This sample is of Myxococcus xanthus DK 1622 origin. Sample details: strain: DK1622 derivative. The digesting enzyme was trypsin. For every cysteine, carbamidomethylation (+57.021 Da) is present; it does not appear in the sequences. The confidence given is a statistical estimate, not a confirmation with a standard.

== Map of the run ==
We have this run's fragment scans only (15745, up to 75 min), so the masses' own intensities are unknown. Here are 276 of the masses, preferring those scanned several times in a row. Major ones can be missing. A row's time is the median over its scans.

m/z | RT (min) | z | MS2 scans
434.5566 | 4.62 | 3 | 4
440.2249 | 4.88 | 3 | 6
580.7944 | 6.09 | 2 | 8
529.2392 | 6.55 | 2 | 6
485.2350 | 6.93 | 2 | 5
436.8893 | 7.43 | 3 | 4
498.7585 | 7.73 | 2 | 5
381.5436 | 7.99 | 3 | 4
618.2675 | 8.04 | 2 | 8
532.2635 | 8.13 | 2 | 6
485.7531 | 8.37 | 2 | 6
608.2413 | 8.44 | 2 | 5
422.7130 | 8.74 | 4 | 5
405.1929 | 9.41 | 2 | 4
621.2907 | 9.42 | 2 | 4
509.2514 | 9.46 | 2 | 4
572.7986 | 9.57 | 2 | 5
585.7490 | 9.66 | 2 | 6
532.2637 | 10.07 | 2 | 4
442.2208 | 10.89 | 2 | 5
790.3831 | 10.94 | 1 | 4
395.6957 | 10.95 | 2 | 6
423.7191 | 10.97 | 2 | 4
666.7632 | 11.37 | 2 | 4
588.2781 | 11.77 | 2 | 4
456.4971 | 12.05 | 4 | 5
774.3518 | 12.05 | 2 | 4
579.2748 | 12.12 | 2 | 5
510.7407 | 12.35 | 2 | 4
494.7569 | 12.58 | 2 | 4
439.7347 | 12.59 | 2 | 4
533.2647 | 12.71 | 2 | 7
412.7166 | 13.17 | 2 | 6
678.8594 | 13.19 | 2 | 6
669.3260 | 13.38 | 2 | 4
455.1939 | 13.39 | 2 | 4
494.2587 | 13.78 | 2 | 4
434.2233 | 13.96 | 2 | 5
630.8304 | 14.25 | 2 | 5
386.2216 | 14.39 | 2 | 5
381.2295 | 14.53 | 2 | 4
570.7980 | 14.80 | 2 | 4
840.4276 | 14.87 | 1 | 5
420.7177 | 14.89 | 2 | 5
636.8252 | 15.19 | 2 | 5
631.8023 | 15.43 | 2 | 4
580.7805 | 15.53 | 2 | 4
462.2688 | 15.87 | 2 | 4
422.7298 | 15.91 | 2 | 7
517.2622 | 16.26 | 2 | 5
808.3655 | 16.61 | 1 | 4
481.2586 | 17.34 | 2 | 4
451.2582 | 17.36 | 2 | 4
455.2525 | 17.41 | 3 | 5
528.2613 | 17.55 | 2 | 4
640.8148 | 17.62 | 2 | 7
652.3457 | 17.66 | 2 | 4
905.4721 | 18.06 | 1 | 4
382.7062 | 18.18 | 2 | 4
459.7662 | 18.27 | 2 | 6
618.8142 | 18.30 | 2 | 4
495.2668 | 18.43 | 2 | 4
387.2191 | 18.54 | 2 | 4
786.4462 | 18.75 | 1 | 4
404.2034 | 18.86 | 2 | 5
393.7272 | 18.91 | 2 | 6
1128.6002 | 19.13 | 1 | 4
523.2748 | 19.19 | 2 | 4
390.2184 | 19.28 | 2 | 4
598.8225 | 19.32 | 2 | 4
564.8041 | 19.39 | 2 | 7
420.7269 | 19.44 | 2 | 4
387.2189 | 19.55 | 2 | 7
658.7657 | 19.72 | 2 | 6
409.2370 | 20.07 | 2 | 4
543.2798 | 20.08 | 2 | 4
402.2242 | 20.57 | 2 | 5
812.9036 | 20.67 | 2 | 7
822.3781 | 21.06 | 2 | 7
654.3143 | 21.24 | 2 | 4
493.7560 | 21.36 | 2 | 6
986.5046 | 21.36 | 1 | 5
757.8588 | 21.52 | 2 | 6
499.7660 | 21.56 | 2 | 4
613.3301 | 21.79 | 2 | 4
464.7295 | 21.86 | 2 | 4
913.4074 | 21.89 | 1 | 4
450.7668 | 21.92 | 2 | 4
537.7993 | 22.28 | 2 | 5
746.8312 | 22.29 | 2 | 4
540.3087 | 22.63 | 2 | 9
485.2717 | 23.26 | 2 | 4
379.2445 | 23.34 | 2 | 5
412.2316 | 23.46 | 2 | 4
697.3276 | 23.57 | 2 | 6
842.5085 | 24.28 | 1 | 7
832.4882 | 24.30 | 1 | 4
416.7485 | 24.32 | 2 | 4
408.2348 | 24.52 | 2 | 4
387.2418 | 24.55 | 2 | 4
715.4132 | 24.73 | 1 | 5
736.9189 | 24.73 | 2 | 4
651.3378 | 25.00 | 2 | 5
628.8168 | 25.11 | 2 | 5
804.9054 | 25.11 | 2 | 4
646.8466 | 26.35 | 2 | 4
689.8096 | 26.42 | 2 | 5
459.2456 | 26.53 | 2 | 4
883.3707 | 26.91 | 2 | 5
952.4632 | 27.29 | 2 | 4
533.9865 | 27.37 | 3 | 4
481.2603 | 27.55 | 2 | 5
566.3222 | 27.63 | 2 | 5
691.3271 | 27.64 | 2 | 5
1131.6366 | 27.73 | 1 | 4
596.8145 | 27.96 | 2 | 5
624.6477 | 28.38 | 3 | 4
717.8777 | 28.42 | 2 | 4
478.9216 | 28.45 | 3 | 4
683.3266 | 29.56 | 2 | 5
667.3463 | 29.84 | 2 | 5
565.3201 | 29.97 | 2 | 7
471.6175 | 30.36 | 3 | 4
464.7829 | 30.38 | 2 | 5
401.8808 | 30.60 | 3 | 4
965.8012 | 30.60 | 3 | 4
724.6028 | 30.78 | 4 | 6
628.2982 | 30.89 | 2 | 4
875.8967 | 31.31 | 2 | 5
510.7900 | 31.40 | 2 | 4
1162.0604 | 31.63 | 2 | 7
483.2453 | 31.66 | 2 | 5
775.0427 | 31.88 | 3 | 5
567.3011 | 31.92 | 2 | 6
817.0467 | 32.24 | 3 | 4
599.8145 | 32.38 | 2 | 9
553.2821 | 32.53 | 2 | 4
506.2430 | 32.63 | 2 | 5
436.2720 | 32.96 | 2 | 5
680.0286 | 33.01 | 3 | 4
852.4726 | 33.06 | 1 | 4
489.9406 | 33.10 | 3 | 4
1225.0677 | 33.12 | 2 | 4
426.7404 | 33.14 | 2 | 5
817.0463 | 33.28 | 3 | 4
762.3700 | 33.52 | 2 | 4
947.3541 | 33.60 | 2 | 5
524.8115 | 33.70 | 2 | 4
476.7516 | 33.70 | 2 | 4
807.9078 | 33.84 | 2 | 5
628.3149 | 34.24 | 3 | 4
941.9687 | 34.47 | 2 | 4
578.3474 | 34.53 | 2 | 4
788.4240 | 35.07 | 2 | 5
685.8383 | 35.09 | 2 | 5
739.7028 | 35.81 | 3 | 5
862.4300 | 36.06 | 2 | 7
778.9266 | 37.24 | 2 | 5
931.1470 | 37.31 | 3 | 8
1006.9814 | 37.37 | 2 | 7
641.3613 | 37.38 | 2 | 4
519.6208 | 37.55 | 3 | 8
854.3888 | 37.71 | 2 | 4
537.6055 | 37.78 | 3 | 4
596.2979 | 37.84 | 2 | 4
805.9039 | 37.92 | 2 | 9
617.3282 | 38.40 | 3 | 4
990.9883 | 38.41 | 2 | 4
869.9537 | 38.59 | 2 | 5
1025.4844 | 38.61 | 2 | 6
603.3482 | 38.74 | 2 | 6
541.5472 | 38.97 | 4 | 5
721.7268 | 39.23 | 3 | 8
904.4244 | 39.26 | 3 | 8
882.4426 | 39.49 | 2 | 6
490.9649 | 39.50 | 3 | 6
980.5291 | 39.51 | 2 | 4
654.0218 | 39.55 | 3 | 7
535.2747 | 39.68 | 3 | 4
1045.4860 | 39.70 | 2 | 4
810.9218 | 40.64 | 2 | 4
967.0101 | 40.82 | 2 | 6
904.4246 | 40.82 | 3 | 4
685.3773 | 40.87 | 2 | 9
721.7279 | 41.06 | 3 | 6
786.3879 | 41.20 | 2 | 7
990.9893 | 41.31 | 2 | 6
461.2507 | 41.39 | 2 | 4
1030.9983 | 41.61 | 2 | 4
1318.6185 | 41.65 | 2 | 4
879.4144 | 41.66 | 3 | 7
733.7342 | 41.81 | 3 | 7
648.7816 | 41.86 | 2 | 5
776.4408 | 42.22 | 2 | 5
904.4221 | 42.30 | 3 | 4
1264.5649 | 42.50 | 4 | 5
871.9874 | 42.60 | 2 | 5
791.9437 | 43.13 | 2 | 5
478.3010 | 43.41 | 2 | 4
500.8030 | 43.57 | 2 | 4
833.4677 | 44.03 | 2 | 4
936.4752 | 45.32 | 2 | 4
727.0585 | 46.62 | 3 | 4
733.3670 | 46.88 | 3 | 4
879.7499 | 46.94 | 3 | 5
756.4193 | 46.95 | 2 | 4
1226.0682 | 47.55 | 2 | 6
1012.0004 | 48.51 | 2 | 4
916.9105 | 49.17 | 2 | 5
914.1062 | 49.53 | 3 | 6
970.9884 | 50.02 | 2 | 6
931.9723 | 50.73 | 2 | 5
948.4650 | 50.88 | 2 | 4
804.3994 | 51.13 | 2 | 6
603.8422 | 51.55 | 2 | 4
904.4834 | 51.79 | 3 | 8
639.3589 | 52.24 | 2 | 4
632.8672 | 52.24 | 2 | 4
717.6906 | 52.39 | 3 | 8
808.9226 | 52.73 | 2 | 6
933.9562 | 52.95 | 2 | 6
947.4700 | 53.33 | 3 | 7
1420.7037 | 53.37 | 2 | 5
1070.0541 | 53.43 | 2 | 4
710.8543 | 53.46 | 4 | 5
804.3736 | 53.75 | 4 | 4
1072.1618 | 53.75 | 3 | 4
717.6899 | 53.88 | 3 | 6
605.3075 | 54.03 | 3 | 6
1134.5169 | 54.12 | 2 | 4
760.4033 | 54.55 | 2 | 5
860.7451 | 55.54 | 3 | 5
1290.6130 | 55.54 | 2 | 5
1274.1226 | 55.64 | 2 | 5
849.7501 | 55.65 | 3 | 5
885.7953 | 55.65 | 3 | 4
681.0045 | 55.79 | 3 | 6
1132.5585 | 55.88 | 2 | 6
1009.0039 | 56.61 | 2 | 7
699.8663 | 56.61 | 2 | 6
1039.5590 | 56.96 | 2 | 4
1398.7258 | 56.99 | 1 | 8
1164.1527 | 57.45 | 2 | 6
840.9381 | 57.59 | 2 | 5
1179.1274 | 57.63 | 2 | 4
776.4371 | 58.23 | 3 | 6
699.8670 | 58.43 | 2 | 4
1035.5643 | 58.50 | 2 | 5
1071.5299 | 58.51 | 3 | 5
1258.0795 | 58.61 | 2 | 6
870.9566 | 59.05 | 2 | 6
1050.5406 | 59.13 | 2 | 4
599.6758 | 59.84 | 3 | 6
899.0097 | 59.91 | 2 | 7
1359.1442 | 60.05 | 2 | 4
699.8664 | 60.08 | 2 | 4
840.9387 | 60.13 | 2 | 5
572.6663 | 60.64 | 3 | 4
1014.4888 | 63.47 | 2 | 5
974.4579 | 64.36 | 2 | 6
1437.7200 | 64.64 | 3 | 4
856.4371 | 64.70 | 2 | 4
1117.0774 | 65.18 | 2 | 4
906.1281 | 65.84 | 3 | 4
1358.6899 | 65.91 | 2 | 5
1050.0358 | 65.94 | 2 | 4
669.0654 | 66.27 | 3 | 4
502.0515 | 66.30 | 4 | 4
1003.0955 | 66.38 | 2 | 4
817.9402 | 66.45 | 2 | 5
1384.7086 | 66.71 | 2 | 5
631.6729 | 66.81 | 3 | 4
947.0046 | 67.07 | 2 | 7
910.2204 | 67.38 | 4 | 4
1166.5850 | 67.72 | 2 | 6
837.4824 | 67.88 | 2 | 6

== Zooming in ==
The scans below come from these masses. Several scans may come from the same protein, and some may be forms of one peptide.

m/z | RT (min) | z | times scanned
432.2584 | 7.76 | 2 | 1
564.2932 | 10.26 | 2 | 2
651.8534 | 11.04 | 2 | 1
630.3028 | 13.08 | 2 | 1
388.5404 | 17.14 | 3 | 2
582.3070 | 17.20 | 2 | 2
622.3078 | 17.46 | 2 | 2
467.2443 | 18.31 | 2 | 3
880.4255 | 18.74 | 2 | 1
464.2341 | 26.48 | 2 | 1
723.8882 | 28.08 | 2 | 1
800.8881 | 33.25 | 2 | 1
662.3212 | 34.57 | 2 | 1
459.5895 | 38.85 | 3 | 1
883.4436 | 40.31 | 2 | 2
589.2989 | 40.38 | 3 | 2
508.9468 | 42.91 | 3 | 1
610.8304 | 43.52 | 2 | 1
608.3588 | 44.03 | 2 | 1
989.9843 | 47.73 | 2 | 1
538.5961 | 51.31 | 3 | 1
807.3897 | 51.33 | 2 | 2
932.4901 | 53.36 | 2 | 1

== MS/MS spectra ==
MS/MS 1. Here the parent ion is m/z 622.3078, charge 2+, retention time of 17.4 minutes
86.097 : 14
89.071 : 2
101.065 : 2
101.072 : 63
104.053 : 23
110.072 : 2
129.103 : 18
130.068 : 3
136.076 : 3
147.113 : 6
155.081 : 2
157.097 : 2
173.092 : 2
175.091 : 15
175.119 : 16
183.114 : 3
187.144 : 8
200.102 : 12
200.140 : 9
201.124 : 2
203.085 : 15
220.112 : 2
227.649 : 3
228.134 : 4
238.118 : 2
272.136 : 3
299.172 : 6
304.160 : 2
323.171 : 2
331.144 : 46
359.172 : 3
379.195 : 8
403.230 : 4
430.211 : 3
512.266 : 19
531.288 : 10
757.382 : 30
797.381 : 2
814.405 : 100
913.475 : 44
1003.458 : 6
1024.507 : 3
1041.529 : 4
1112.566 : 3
Peptide candidates:
1. MAQVGPEQVER: 99%
From: Serine/threonine protein kinase (MXAN_7371, Q1CVU5)
Peak annotations: y7 (814.405), imm(Q) (101.072), b3 (331.144), y8 (913.475), y6 (757.382), imm(M) (104.053), y9-H2O++ (512.266), int(VG-CO) (129.103), y1 (175.119), a2 (175.091), b2 (203.085), int(AQ) (200.102), y4 (531.288), int(QV-CO) (200.140), y6++ (379.195), int(AQV) (299.172), y9 (1041.529), y3 (403.230), int(QV) (228.134), y10 (1112.566), y9-NH3 (1024.507), b4 (430.211), y7-NH3 (797.381), y2 (304.160), int(GP) (155.081), int(VG) (157.097)

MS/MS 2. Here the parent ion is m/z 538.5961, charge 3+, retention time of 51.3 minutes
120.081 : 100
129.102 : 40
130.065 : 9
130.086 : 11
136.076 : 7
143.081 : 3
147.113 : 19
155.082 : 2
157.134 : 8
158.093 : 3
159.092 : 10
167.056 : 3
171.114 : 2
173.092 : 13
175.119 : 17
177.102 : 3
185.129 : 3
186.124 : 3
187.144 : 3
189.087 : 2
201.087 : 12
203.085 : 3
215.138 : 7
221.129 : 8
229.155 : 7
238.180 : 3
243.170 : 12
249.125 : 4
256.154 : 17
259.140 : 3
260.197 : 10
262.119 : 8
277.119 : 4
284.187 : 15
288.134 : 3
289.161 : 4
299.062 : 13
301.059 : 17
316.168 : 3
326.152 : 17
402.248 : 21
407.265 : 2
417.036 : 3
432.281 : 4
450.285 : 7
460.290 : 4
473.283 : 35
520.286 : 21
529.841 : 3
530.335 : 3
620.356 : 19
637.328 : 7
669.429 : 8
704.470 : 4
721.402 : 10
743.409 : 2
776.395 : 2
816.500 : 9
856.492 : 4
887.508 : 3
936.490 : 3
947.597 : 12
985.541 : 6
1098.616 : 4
Peptide candidates:
1. GGFEWTSGATFALNR: 99%
From: TonB-dependent receptor (MXAN_4746, Q1D365)
Peak annotations: imm(F) (120.081), y4 (473.283), y3 (402.248), y5 (620.356), y1 (175.119), imm(W) (159.092), y6 (721.402), b3 (262.119), y2 (289.161), y1-NH3 (158.093), y9 (936.490)

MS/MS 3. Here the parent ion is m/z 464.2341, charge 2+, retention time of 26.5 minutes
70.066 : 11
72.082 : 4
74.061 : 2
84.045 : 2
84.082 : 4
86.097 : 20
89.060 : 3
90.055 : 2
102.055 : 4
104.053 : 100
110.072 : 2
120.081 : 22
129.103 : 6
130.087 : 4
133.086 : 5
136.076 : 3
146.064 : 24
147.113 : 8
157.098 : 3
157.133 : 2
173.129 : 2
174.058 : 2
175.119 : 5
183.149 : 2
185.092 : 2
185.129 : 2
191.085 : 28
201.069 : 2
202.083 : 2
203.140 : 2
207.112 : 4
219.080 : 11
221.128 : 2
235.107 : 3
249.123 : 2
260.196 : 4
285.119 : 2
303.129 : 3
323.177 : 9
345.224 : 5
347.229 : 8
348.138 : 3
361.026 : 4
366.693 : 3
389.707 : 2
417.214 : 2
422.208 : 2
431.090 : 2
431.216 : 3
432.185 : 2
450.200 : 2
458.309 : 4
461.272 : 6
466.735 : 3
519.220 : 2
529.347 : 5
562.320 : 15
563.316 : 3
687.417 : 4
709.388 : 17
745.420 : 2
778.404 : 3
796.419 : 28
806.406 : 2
Peptide candidates:
1. MSFTNSLK: 99%
From: TonB-dependent receptor (MXAN_4746, Q1D365)
Peak annotations: imm(M) (104.053), a2 (191.085), y7 (796.419), imm(F) (120.081), imm(L/I) (86.097), y6 (709.388), y5 (562.320), b2 (219.080), y3 (347.229), y1 (147.113), y1-H2O (129.103), y4 (461.272), y1-NH3 (130.087), int(SF-CO) (207.112), y2 (260.196), imm(K-NH3) (84.082), int(SF) (235.107), int(TNS) (303.129), y7-H2O (778.404), b3-H2O (348.138), imm(T) (74.061), int(SFTN) (450.200), y7-H2O++ (389.707), int(FT) (249.123), int(FT-CO) (221.128), int(TNS-H2O) (285.119), b2-H2O (201.069), int(NS) (202.083)

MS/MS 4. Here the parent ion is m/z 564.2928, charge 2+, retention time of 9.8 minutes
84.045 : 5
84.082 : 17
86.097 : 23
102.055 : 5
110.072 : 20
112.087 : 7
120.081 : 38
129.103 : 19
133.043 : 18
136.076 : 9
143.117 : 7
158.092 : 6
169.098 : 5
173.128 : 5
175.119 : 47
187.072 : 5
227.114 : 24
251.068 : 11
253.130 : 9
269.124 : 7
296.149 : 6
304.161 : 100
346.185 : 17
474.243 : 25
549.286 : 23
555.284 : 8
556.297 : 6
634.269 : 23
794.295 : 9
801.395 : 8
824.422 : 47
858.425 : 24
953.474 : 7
Peptide candidates:
1. KVYAAYQER: 30%
2. other: 70%
From: DNA 3'-5' helicase (pcrA, Q1DC55), if the peptide is right
Peak annotations: y2 (304.161), y1 (175.119), b7 (824.422), imm(K-NH3) (84.082), imm(Y) (136.076), precursor-H2O++ (555.284), imm(R-NH3) (112.087), b8 (953.474), y1-NH3 (158.092), imm(E) (102.055), imm(E-H2O) (84.045)

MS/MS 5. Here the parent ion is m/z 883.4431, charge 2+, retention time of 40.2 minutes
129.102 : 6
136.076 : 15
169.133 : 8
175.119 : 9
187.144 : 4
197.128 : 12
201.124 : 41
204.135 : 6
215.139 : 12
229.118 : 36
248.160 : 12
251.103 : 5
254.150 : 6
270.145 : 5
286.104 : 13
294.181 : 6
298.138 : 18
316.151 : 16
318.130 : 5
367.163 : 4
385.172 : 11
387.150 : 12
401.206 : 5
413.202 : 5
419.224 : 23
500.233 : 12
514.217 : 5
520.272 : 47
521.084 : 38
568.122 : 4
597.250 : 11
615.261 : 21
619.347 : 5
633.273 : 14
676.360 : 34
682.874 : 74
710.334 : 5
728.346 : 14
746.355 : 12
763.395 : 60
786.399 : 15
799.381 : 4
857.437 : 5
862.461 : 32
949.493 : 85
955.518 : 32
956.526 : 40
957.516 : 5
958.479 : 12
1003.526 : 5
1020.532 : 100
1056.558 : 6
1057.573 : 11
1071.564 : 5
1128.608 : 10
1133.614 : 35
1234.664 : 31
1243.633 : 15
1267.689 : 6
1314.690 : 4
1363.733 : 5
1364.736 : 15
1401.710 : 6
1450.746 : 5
Peptide candidates:
1. DLSSETLASVSGVTGNTK: 99%
From: TonB-dependent receptor (MXAN_4746, Q1D365)
Peak annotations: y11 (1020.532), y10 (949.493), y8 (763.395), y5 (520.272), a2 (201.124), b2 (229.118), y12 (1133.614), y7 (676.360), y9 (862.461), y13 (1234.664), y4 (419.224), b6-H2O (615.261), b3-H2O (298.138), b3 (316.151), b6 (633.273), b7-H2O (728.346), int(TL-H2O) (197.128), y2 (248.160), b7 (746.355), int(TL) (215.139), b4-H2O (385.172), y1-H2O (129.102), y15 (1450.746), y6 (619.347), int(SET) (318.130), b5-H2O (514.217), b8-H2O (799.381), int(TL-CO) (187.144)

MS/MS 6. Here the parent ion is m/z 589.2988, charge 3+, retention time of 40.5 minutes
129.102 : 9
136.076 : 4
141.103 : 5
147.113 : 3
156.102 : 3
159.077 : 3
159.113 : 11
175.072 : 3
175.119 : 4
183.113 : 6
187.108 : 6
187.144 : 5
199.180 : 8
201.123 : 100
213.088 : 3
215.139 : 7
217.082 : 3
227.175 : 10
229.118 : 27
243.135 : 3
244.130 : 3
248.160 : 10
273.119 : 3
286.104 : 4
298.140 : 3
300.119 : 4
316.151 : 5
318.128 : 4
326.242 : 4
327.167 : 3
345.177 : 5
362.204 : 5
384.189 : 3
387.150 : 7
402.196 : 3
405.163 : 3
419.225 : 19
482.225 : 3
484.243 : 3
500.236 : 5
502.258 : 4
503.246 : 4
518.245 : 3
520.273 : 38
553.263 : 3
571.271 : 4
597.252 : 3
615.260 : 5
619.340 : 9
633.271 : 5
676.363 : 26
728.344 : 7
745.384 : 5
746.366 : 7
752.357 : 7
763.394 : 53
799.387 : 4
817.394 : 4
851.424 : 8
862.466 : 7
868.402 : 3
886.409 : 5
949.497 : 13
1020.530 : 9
The same neutral mass as scan 5, at another charge and at about the same time. Recurring here: scan 5's y4, y5, y6, y7, y8, y9, y10 and y11.
Peptide candidates:
1. DLSSETLASVSGVTGNTK: 99%
From: TonB-dependent receptor (MXAN_4746, Q1D365)
Peak annotations: a2 (201.123), y8 (763.394), y5 (520.273), b2 (229.118), y7 (676.363), y4 (419.225), y10 (949.497), int(SV-CO) (159.113), y2 (248.160), y11 (1020.530), y1-H2O (129.102), y6 (619.340), int(TL) (215.139), b7-H2O (728.344), y9 (862.466), int(SV) (187.108), b6-H2O (615.260), y3 (362.204), y8-H2O (745.384), b6 (633.271), b9-H2O (886.409), int(TL-CO) (187.144), y3-NH3 (345.177), b3 (316.151), y5-NH3 (503.246), int(SET) (318.128), b8 (817.394), int(SET-H2O) (300.119), y5-H2O (502.258), b8-H2O (799.387), y4-NH3 (402.196), int(SSET) (405.163), y1 (147.113), int(TGN) (273.119), int(SE) (217.082), int(SS) (175.072), int(VSG) (244.130), int(AS) (159.077), b3-H2O (298.140)

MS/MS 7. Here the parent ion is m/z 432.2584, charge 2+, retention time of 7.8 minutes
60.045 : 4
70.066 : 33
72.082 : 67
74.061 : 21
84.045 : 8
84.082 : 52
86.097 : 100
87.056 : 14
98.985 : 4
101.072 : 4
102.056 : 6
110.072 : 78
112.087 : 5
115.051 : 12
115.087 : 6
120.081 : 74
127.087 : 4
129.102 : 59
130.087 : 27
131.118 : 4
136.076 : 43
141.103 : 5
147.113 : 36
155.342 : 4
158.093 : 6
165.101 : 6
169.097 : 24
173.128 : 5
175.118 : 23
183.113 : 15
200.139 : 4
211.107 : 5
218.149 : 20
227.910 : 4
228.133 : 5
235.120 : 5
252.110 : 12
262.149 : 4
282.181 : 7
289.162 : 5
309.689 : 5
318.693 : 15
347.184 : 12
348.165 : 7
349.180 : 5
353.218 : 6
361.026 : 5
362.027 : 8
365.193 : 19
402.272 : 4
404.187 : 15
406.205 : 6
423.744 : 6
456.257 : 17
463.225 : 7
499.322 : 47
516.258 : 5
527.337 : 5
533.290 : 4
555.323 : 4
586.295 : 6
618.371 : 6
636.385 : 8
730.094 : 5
Peptide candidates:
1. LNHPAIAK: 99%
From: Serine/threonine protein kinase (MXAN_7371, Q1CVU5)
Peak annotations: imm(L/I) (86.097), imm(H) (110.072), y1-H2O (129.102), imm(K-NH3) (84.082), y5 (499.322), y1 (147.113), imm(P) (70.066), y1-NH3 (130.087), int(PA) (169.097), y2 (218.149), b3 (365.193), y6++ (318.693), imm(N) (87.056), b3-H2O (347.184), int(NH) (252.110), y6 (636.385), b3-NH3 (348.165), int(PAI) (282.181), int(PAIA) (353.218), precursor-NH3++ (423.744), b2 (228.133), b2-NH3 (211.107), int(HP) (235.120), int(PA-CO) (141.103), b5-NH3 (516.258), b5 (533.290), y4 (402.272), a2 (200.139)

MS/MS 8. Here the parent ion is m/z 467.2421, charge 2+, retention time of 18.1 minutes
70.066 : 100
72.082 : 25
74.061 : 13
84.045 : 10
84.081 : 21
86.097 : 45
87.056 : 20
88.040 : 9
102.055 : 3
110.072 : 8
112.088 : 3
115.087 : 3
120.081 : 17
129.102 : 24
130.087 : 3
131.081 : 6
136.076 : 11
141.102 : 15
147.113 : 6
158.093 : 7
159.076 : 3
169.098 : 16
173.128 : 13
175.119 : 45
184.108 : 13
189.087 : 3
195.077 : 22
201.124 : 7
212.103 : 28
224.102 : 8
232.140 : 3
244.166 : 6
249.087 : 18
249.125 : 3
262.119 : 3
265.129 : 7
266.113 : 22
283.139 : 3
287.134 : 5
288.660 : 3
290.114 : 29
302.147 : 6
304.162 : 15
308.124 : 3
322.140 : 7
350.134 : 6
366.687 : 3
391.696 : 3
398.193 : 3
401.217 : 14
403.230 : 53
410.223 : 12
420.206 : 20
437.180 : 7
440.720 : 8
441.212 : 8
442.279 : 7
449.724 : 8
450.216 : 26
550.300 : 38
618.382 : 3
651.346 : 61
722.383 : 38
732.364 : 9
Peptide candidates:
1. NPATFVER: 99%
From: Serine/threonine protein kinase (MXAN_7371, Q1CVU5)
Peak annotations: imm(P) (70.066), y5 (651.346), y3 (403.230), y1 (175.119), y6 (722.383), y4 (550.300), b2 (212.103), imm(V) (72.082), b3-NH3 (266.113), b2-NH3 (195.077), a1 (87.056), imm(F) (120.081), int(PA) (169.098), y2 (304.162), int(PA-CO) (141.102), y7-H2O++ (401.217), imm(T) (74.061), a2 (184.108), y7++ (410.223), imm(E-H2O) (84.045), y1-NH3 (158.093), b3-H2O (265.129), y2-NH3 (287.134), b3 (283.139), imm(E) (102.055), int(TF) (249.125), imm(R-NH3) (112.088)

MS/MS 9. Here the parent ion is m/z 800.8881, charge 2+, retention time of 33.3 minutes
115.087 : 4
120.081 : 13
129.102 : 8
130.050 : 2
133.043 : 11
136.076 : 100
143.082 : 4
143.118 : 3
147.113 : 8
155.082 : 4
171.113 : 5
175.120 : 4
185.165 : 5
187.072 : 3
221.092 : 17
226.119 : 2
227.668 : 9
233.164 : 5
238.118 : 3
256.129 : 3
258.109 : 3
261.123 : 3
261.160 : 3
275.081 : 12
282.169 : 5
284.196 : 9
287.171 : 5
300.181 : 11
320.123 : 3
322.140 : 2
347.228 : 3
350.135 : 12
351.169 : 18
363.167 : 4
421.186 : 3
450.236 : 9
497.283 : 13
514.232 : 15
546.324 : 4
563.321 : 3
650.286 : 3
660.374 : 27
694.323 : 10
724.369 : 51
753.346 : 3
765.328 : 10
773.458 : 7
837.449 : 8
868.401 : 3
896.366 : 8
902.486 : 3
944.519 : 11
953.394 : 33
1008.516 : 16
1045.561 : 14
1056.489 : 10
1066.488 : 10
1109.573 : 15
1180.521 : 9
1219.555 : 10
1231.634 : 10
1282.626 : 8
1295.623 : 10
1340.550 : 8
Peptide candidates:
1. AAYGETGNLPLYGM(+15.99)K: 99%
From: TonB-dependent receptor (MXAN_4746, Q1D365)
Peak annotations: imm(Y) (136.076), y6 (724.369), y6-CH4SO (660.374), y3 (351.169), y9 (1008.516), y10 (1109.573), y4 (514.232), y10-CH4SO (1045.561), int(YGE) (350.135), y9-CH4SO (944.519), y12 (1295.623), y12-CH4SO (1231.634), y4-CH4SO (450.236), y1-H2O (129.102), y7 (837.449), y1 (147.113), y7-CH4SO (773.458), y3-CH4SO (287.171), b4 (363.167), b2 (143.082), a2 (115.087), y5-CH4SO (563.321), b7 (650.286)

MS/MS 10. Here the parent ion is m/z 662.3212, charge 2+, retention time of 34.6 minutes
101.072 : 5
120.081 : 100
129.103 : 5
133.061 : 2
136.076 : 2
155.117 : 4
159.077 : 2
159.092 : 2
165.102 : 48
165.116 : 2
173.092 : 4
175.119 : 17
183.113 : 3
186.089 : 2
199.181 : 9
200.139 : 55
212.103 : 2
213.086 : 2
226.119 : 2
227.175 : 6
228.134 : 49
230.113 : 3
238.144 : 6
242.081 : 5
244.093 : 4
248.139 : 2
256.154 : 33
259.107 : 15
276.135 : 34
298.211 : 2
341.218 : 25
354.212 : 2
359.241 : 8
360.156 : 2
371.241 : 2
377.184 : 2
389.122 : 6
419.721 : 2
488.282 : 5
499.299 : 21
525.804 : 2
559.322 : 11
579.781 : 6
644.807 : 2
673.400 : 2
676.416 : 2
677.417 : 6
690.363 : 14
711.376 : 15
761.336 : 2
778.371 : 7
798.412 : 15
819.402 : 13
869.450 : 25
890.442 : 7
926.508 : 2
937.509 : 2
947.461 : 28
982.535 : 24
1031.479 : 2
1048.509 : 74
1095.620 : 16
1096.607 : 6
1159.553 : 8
Peptide candidates:
1. FQTGAEMAEALR: 99%
From: Serine/threonine protein kinase (MXAN_7371, Q1CVU5)
Peak annotations: imm(F) (120.081), y10 (1048.509), b2 (276.135), y9 (947.461), y1 (175.119), b2-NH3 (259.107), y6 (690.363), y7 (819.402), y5 (559.322), y11-NH3 (1159.553), y3 (359.241), y8 (890.442), y11-H2O++ (579.781), y4 (488.282), imm(Q) (101.072), int(QT) (230.113), int(QT-H2O) (212.103), int(TG) (159.077), y10-NH3 (1031.479), b3-NH3 (360.156), b3 (377.184), a2 (248.139)

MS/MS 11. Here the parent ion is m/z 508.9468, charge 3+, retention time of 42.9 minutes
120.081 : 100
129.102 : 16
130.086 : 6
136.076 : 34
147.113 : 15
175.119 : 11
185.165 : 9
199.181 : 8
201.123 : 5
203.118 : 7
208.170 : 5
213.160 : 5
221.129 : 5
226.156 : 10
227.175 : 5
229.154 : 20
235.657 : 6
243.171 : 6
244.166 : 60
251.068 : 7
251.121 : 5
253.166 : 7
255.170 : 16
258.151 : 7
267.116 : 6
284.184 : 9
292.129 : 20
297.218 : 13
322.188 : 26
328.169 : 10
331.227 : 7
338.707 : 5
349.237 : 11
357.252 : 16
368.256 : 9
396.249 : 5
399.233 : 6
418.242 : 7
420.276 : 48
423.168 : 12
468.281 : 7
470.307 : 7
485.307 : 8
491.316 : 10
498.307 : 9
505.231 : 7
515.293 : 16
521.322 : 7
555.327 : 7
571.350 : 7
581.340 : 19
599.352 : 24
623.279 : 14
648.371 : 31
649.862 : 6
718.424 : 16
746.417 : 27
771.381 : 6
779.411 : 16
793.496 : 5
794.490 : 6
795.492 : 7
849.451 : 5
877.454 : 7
Peptide candidates:
1. LREVTFMYQLPK: 99%
From: TonB-dependent receptor (MXAN_4746, Q1D365)
Peak annotations: imm(F) (120.081), y2 (244.166), imm(Y) (136.076), y5 (648.371), b6 (746.417), b5 (599.352), int(YQ) (292.129), b5-H2O (581.340), y6 (779.411), y1-H2O (129.102), a6 (718.424), y3 (357.252), y1 (147.113), int(MYQ) (423.168), y2-H2O (226.156), b4 (498.307), y4 (485.307), a4 (470.307), b2-NH3 (253.166), b7 (877.454), y4-NH3 (468.281), y1-NH3 (130.086), b3 (399.233), int(VT) (201.123)

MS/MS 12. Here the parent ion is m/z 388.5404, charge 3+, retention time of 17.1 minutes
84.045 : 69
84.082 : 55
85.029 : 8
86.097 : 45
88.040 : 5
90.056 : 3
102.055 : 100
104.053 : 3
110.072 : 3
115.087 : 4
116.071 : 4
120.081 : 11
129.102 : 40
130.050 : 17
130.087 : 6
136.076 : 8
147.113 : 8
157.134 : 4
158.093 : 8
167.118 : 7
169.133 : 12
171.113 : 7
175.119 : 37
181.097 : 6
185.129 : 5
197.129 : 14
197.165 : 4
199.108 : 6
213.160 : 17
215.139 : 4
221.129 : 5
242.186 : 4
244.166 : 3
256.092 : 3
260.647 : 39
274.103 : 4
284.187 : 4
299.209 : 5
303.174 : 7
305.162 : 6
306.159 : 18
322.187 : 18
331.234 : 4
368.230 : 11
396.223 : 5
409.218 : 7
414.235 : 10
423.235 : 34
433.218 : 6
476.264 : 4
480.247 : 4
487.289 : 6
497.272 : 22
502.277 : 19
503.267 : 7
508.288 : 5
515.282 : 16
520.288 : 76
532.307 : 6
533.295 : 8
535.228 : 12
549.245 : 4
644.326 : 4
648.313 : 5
Peptide candidates:
1. KLGDTEPTFR: 50%
2. KIGDTEPTFR: 50%
From: TonB-dependent receptor (MXAN_4746, Q1D365)
Peak annotations, taking the likeliest candidate: imm(E) (102.055), y4 (520.288), imm(E-H2O) (84.045), imm(K-NH3) (84.082), imm(L/I) (86.097), y4++ (260.647), y1 (175.119), y3 (423.235), b5-H2O (497.272), y4-H2O (502.277), y2 (322.187), b5 (515.282), imm(F) (120.081), b4 (414.235), y1-NH3 (158.093), int(LG) (171.113), y2-NH3 (305.162), b4-NH3++ (199.108), a5 (487.289), b4-H2O (396.223), b3 (299.209), imm(D) (88.040), b2 (242.186), int(GDT) (274.103), b6 (644.326), int(GDT-H2O) (256.092)

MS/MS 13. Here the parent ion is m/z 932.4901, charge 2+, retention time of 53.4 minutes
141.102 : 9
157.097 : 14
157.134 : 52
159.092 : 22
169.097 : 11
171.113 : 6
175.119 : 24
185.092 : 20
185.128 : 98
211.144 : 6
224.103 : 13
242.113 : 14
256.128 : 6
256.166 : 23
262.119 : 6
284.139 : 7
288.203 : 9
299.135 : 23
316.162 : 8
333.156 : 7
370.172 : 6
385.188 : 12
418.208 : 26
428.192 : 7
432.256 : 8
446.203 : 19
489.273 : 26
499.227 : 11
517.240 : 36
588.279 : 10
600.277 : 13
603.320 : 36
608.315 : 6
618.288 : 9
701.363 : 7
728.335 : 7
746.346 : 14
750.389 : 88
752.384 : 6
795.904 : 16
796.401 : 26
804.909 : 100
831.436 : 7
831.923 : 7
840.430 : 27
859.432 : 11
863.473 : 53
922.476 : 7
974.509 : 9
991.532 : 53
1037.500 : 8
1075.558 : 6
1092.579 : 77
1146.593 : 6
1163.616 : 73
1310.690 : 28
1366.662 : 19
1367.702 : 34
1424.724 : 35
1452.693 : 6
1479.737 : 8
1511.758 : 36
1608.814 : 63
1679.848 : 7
Peptide candidates:
1. ALAPSGGFATQIFNGGSLR: 99%
From: TonB-dependent receptor (MXAN_4746, Q1D365)
Peak annotations: y16++ (804.909), b2 (185.128), y7 (750.389), y10 (1092.579), y11 (1163.616), y16 (1608.814), y9 (991.532), y8 (863.473), a2 (157.134), int(PSGGFA) (517.240), y6 (603.320), y15 (1511.758), y14 (1424.724), y13 (1367.702), y12 (1310.690), y17++ (840.430), y5 (489.273), y16-NH3++ (796.401), y1 (175.119), b3 (256.166), int(PSGG) (299.135), int(PS) (185.092), int(PSGGF) (446.203), y16-H2O++ (795.904), int(PSG) (242.113), int(PS-CO) (157.097), int(PSG-H2O) (224.103), int(AP) (169.097), y2 (288.203), int(AP-CO) (141.102), y9-NH3 (974.509), y4 (432.256), b8 (701.363), y17 (1679.848), int(GGFA) (333.156), int(APS) (256.128), y11-NH3 (1146.593), y10-NH3 (1075.558), int(FN) (262.119)

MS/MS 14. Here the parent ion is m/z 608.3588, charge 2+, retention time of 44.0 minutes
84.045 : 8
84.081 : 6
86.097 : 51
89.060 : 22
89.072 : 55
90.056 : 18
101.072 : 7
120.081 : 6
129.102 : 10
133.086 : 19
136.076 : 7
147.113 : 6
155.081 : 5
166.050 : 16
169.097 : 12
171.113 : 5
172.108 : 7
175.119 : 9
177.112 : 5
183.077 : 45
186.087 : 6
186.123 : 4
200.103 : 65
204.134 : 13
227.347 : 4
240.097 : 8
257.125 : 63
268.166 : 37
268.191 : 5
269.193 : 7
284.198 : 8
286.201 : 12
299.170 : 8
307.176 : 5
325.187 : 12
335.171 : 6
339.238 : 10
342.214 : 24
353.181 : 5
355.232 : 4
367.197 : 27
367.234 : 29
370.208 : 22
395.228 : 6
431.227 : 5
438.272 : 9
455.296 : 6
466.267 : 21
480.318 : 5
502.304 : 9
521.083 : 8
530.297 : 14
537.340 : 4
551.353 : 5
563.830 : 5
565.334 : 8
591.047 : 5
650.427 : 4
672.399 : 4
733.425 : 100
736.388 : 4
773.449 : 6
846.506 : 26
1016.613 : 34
Peptide candidates:
1. AQGLIPAVVYGK: 99%
From: Large ribosomal subunit protein bL25 (rplY, Q1D293)
Peak annotations: y7 (733.425), b2 (200.103), b3 (257.125), imm(L/I) (86.097), b2-NH3 (183.077), int(PAV) (268.166), y10 (1016.613), int(PAVV) (367.234), y3 (367.197), y8 (846.506), a4 (342.214), b4 (370.208), y4 (466.267), int(PAVVY) (530.297), y2 (204.134), int(PA) (169.097), y1-H2O (129.102), int(QGL) (299.170), imm(Q-NH3) (84.045), y5 (565.334), int(GLI) (284.198), b3-NH3 (240.097), imm(Y) (136.076), a2 (172.108), imm(Q) (101.072), y1 (147.113), int(QG) (186.087), imm(K-NH3) (84.081), int(GL) (171.113), b4-NH3 (353.181), y2-H2O (186.123)

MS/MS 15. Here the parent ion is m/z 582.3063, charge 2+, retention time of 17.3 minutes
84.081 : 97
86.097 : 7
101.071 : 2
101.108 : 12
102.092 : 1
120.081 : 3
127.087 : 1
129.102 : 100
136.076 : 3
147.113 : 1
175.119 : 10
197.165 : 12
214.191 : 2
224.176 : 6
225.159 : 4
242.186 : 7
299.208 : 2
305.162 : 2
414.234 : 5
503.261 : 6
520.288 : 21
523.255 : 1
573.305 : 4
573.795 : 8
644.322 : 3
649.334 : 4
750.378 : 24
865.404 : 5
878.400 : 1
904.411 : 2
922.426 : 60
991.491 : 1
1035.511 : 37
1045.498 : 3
Peptide candidates:
1. KLGDTEPTFR: 50%
2. KIGDTEPTFR: 50%
From: TonB-dependent receptor (MXAN_4746, Q1D365)
Peak annotations, taking the likeliest candidate: imm(K-NH3) (84.081), y8 (922.426), y9 (1035.511), y6 (750.378), y4 (520.288), a1 (101.108), y1 (175.119), precursor-NH3++ (573.795), imm(L/I) (86.097), b2 (242.186), b2-H2O (224.176), y4-NH3 (503.261), y7 (865.404), b4 (414.234), y5 (649.334), precursor-H2O++ (573.305), b2-NH3 (225.159), b6 (644.322), imm(F) (120.081), y8-H2O (904.411), a2 (214.191), b3 (299.208), y2-NH3 (305.162)

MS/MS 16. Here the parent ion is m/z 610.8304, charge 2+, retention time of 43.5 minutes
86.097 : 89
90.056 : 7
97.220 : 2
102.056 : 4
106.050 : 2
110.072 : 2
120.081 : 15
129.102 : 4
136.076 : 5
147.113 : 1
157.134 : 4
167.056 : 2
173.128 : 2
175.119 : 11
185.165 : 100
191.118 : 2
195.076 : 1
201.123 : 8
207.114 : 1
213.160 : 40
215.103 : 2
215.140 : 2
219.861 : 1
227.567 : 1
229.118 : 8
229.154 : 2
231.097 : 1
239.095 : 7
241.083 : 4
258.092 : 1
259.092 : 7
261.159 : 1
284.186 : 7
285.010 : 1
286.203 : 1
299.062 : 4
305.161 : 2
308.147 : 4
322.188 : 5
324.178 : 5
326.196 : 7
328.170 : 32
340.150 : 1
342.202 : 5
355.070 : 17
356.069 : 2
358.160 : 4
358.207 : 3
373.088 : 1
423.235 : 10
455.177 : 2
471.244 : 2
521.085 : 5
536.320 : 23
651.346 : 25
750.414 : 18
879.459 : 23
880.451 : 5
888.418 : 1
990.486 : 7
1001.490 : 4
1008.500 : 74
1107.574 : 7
Peptide candidates:
1. LVEEVDLTFR: 99%
From: Serine/threonine protein kinase (MXAN_7371, Q1CVU5)
Peak annotations: a2 (185.165), imm(L/I) (86.097), y8 (1008.500), b2 (213.160), y5 (651.346), y4 (536.320), y7 (879.459), y6 (750.414), imm(F) (120.081), y1 (175.119), y3 (423.235), int(VE) (229.118), int(VE-CO) (201.123), y9 (1107.574), int(EE) (259.092), y8-H2O (990.486), b3 (342.202), y2 (322.188), imm(E) (102.056), int(EE-H2O) (241.083), int(VEE) (358.160), b4 (471.244), int(VD) (215.103), int(LT) (215.140), y2-NH3 (305.161), int(VEE-H2O) (340.150), int(EE-CO) (231.097)

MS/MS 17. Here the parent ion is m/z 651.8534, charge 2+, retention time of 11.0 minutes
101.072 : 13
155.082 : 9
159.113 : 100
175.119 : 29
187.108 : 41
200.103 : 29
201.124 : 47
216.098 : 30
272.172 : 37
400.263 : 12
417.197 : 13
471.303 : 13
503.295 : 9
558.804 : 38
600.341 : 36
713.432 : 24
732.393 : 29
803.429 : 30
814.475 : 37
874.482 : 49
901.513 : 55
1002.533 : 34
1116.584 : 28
Peptide candidates:
1. SVNTSTLEAKPR: 99%
From: Large ribosomal subunit protein bL25 (rplY, Q1D293)
Peak annotations: a2 (159.113), y8 (901.513), b2 (187.108), y10++ (558.804), y2 (272.172), y7 (814.475), y5 (600.341), int(NT) (216.098), y1 (175.119), y10 (1116.584), y6 (713.432), y4 (471.303), y3 (400.263)

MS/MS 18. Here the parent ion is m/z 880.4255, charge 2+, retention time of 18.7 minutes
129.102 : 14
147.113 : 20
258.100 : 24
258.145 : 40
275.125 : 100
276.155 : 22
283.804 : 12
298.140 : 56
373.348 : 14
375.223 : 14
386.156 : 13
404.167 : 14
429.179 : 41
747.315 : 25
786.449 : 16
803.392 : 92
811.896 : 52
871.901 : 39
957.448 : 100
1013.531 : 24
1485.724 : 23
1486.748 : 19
Peptide candidates:
1. HHETNQPIPAEMVEK: 99%
From: Peptidase, M3 (Thimet oligopeptidase) family (MXAN_7104, Q1CWK6)
Peak annotations: b2 (275.125), b8 (957.448), y7 (803.392), int(PAE) (298.140), y14++ (811.896), int(PAEM) (429.179), y2-H2O (258.145), b6 (747.315), y9 (1013.531), y13 (1485.724), y2 (276.155), y1 (147.113), b3 (404.167), y3 (375.223), y1-H2O (129.102), b3-H2O (386.156)

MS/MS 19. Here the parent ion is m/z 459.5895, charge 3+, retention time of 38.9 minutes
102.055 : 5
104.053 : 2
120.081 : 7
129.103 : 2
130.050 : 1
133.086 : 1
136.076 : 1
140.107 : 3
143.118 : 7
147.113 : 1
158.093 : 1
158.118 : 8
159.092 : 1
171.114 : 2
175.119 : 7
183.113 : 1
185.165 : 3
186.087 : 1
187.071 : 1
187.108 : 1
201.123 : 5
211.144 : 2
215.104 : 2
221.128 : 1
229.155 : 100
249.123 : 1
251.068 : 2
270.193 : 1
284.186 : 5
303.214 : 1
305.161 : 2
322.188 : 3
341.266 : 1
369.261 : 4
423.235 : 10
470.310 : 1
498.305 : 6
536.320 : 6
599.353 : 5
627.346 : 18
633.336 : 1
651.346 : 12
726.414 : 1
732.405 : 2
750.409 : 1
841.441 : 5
Relative to scan 16, the neutral mass is about 156.10 Da heavier. Shared peaks include scan 16's y1, y2, y3, y4, y5 and y6. Shifted by that mass: scan 16's b2 to 369.261 (b3 here), b3 to 498.305 (b4 here), b4 to 627.346 (b5 here).
Peptide candidates:
1. RLVEEVDLTFR: 99%
From: Serine/threonine protein kinase (MXAN_7371, Q1CVU5)
Peak annotations: b5 (627.346), y5 (651.346), y3 (423.235), imm(F) (120.081), y1 (175.119), b4 (498.305), y4 (536.320), imm(E) (102.055), a5 (599.353), b7 (841.441), b3 (369.261), y2 (322.188), y6-H2O (732.405), y2-NH3 (305.161), a3 (341.266), a4 (470.310), y6 (750.409), b6 (726.414), y1-NH3 (158.093), y5-H2O (633.336), b2 (270.193)

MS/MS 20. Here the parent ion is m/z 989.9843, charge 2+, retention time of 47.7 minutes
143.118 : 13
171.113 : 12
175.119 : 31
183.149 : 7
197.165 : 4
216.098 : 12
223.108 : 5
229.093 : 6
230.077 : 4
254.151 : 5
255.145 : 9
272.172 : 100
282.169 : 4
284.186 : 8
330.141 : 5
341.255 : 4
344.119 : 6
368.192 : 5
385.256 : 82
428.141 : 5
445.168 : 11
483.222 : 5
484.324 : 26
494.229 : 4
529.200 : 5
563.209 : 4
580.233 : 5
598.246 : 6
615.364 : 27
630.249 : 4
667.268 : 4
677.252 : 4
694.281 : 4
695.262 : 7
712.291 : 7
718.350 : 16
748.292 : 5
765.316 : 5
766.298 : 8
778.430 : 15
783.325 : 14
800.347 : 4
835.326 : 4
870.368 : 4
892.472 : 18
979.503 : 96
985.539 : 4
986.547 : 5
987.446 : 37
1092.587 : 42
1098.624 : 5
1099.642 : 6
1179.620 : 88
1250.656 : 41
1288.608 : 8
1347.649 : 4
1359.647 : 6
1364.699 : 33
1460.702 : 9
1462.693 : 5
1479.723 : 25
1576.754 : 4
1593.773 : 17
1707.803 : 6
Peptide candidates:
1. GLTNNDNASISNYMVLPR: 99%
From: TonB-dependent receptor (MXAN_4746, Q1D365)
Peak annotations: y2 (272.172), y8 (979.503), y10 (1179.620), y3 (385.256), y9 (1092.587), y11 (1250.656), y12 (1364.699), y1 (175.119), y5 (615.364), y4 (484.324), y13 (1479.723), y7 (892.472), y14 (1593.773), y6 (778.430), b8-NH3 (783.325), a2 (143.118), b2 (171.113), int(TN) (216.098), int(TNND) (445.168), y2-NH3 (255.145), b7-NH3 (712.291), b16 (1707.803), int(NND) (344.119), int(NN) (229.093), b6-NH3 (598.246), b5-NH3 (483.222), b3-H2O (254.151), b4-H2O (368.192), y13-NH3 (1462.693), int(TNN) (330.141), y14-NH3 (1576.754), int(ND) (230.077), b8 (800.347)

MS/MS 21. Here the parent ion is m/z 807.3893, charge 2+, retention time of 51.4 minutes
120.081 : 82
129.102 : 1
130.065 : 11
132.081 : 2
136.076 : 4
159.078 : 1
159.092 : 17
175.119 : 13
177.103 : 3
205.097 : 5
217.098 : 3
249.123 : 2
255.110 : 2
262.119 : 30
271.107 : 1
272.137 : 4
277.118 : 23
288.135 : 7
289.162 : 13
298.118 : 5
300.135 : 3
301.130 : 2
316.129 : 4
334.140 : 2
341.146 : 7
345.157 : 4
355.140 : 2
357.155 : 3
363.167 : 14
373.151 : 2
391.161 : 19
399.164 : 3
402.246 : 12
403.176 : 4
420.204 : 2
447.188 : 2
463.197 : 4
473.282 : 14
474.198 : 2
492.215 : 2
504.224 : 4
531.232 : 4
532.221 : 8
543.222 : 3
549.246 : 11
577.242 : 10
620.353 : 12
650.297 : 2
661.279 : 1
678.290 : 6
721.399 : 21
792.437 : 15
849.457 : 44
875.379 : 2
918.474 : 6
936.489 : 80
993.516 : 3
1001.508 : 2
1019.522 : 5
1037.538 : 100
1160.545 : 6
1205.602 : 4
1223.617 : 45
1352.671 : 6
Same neutral mass as scan 2, at another charge and at about the same time. Recurring here: scan 2's b3, y1, y2, y3, y4, y5, y6 and y9.
Peptide candidates:
1. GGFEWTSGATFALNR: 99%
From: TonB-dependent receptor (MXAN_4746, Q1D365)
Peak annotations: y10 (1037.538), imm(F) (120.081), y9 (936.489), y11 (1223.617), y8 (849.457), b3 (262.119), int(FE) (277.118), y6 (721.399), b4 (391.161), imm(W) (159.092), y7 (792.437), a4 (363.167), y4 (473.282), y2 (289.162), y1 (175.119), y5 (620.353), y3 (402.246), a5 (549.246), b5 (577.242), int(WT) (288.135), y12 (1352.671), b6 (678.290), y9-H2O (918.474), int(EW-H2O) (298.118), y10-H2O (1019.522), int(GF) (205.097), y2-NH3 (272.137), int(EW) (316.129), y11-H2O (1205.602), int(FEW) (463.197), int(GF-CO) (177.103), a6 (650.297), b4-H2O (373.151), int(TF) (249.123), int(GFE) (334.140)

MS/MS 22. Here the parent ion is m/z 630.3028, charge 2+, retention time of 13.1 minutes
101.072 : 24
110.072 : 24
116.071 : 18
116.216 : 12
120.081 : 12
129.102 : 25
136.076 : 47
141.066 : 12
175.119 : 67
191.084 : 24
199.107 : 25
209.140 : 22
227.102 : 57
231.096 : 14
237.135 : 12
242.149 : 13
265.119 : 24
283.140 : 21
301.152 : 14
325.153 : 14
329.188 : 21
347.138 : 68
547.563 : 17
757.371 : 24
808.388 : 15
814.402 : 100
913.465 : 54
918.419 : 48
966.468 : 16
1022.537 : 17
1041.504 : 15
Against scan 1, the neutral mass is about 15.99 Da heavier. Recurring here: that scan's y1, y6, y7 and y8. Moved by the same mass: scan 1's b3 to 347.138.
Peptide candidates:
1. M(+15.99)AQVGPEQVER: 90%
From: Serine/threonine protein kinase (MXAN_7371, Q1CVU5)
Peak annotations: y7 (814.402), b3 (347.138), y1 (175.119), y8 (913.465), y6 (757.371), a2 (191.084), imm(Q) (101.072), b3-CH4SO (283.140)

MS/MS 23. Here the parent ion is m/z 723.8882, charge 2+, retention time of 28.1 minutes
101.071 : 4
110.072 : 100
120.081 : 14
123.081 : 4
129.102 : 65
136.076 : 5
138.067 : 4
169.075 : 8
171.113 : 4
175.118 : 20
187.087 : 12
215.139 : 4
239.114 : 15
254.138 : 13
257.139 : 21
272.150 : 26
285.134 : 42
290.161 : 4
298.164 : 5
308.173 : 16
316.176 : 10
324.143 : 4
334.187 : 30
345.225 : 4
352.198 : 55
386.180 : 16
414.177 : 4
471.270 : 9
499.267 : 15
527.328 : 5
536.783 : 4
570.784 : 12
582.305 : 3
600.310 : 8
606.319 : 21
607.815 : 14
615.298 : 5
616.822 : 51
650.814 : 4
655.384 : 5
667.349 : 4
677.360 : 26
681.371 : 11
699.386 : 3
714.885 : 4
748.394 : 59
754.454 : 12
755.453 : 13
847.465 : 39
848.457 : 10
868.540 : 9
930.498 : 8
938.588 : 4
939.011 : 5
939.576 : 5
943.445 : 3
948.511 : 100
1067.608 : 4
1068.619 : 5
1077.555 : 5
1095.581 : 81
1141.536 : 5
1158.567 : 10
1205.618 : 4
Peptide candidates:
1. LTHFTVAASSLSGR: 99%
From: Serine/threonine protein kinase (MXAN_7371, Q1CVU5)
Peak annotations: y10 (948.511), imm(H) (110.072), y11 (1095.581), y8 (748.394), b3 (352.198), y12++ (616.822), int(HF) (285.134), y9 (847.465), b3-H2O (334.187), y7 (677.360), y6 (606.319), int(HF-CO) (257.139), y1 (175.118), int(THF) (386.180), int(TH) (239.114), b4 (499.267), y12-H2O++ (607.815), imm(F) (120.081), b6-H2O (681.371), a4 (471.270), b5 (600.310), y10-H2O (930.498), int(VA) (171.113), y13++ (667.349), b2 (215.139), precursor-H2O++ (714.885), b6 (699.386), b5-H2O (582.305)

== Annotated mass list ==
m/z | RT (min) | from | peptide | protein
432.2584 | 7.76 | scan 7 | LNHPAIAK | Serine/threonine protein kinase (Q1CVU5)
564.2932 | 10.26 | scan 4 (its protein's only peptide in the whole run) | KVYAAYQER (only a guess) | pcrA, if the peptide is right (rests on one peptide)
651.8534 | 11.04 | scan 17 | SVNTSTLEAKPR | rplY
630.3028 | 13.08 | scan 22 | M(+15.99)AQVGPEQVER | Serine/threonine protein kinase (Q1CVU5)
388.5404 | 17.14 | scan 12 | KLGDTEPTFR (I or L uncertain) | TonB-dependent receptor (Q1D365)
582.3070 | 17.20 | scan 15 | KLGDTEPTFR (I or L uncertain) | TonB-dependent receptor (Q1D365)
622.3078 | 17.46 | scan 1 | MAQVGPEQVER | Serine/threonine protein kinase (Q1CVU5)
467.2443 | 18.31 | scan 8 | NPATFVER | Serine/threonine protein kinase (Q1CVU5)
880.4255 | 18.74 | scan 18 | HHETNQPIPAEMVEK | Peptidase, M3 (Thimet oligopeptidase) family (Q1CWK6)
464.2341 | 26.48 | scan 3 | MSFTNSLK | TonB-dependent receptor (Q1D365)
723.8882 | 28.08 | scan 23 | LTHFTVAASSLSGR | Serine/threonine protein kinase (Q1CVU5)
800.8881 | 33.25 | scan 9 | AAYGETGNLPLYGM(+15.99)K | TonB-dependent receptor (Q1D365)
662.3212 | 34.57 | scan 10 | FQTGAEMAEALR | Serine/threonine protein kinase (Q1CVU5)
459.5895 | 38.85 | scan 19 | RLVEEVDLTFR | Serine/threonine protein kinase (Q1CVU5)
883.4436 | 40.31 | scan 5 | DLSSETLASVSGVTGNTK | TonB-dependent receptor (Q1D365)
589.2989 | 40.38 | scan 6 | DLSSETLASVSGVTGNTK | TonB-dependent receptor (Q1D365)
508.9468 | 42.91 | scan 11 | LREVTFMYQLPK | TonB-dependent receptor (Q1D365)
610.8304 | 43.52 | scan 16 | LVEEVDLTFR | Serine/threonine protein kinase (Q1CVU5)
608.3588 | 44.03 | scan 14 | AQGLIPAVVYGK | rplY
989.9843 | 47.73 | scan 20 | GLTNNDNASISNYMVLPR | TonB-dependent receptor (Q1D365)
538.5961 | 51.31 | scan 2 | GGFEWTSGATFALNR | TonB-dependent receptor (Q1D365)
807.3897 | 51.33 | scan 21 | GGFEWTSGATFALNR | TonB-dependent receptor (Q1D365)
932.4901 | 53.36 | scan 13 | ALAPSGGFATQIFNGGSLR | TonB-dependent receptor (Q1D365)

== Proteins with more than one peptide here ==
- Scans 1, 7, 8, 10, 16, 19, 22 and 23: 7 peptides of Serine/threonine protein kinase (MXAN_7371, Q1CVU5). These scans cover residues 66-73, 75-93, 182-195, 276-286 and 311-322 of its 458 residues.
- Scans 2, 3, 5, 6, 9, 11, 12, 13, 15, 20 and 21: 8 peptides of TonB-dependent receptor (MXAN_4746, Q1D365). These scans cover residues 302-319, 371-388, 623-637, 704-722, 737-751, 801-818 and 880-891 of its 956 residues.
- Scans 14 and 17: 2 peptides of Large ribosomal subunit protein bL25 (rplY, Q1D293). These scans cover residues 2-13 and 26-37 of its 220 residues.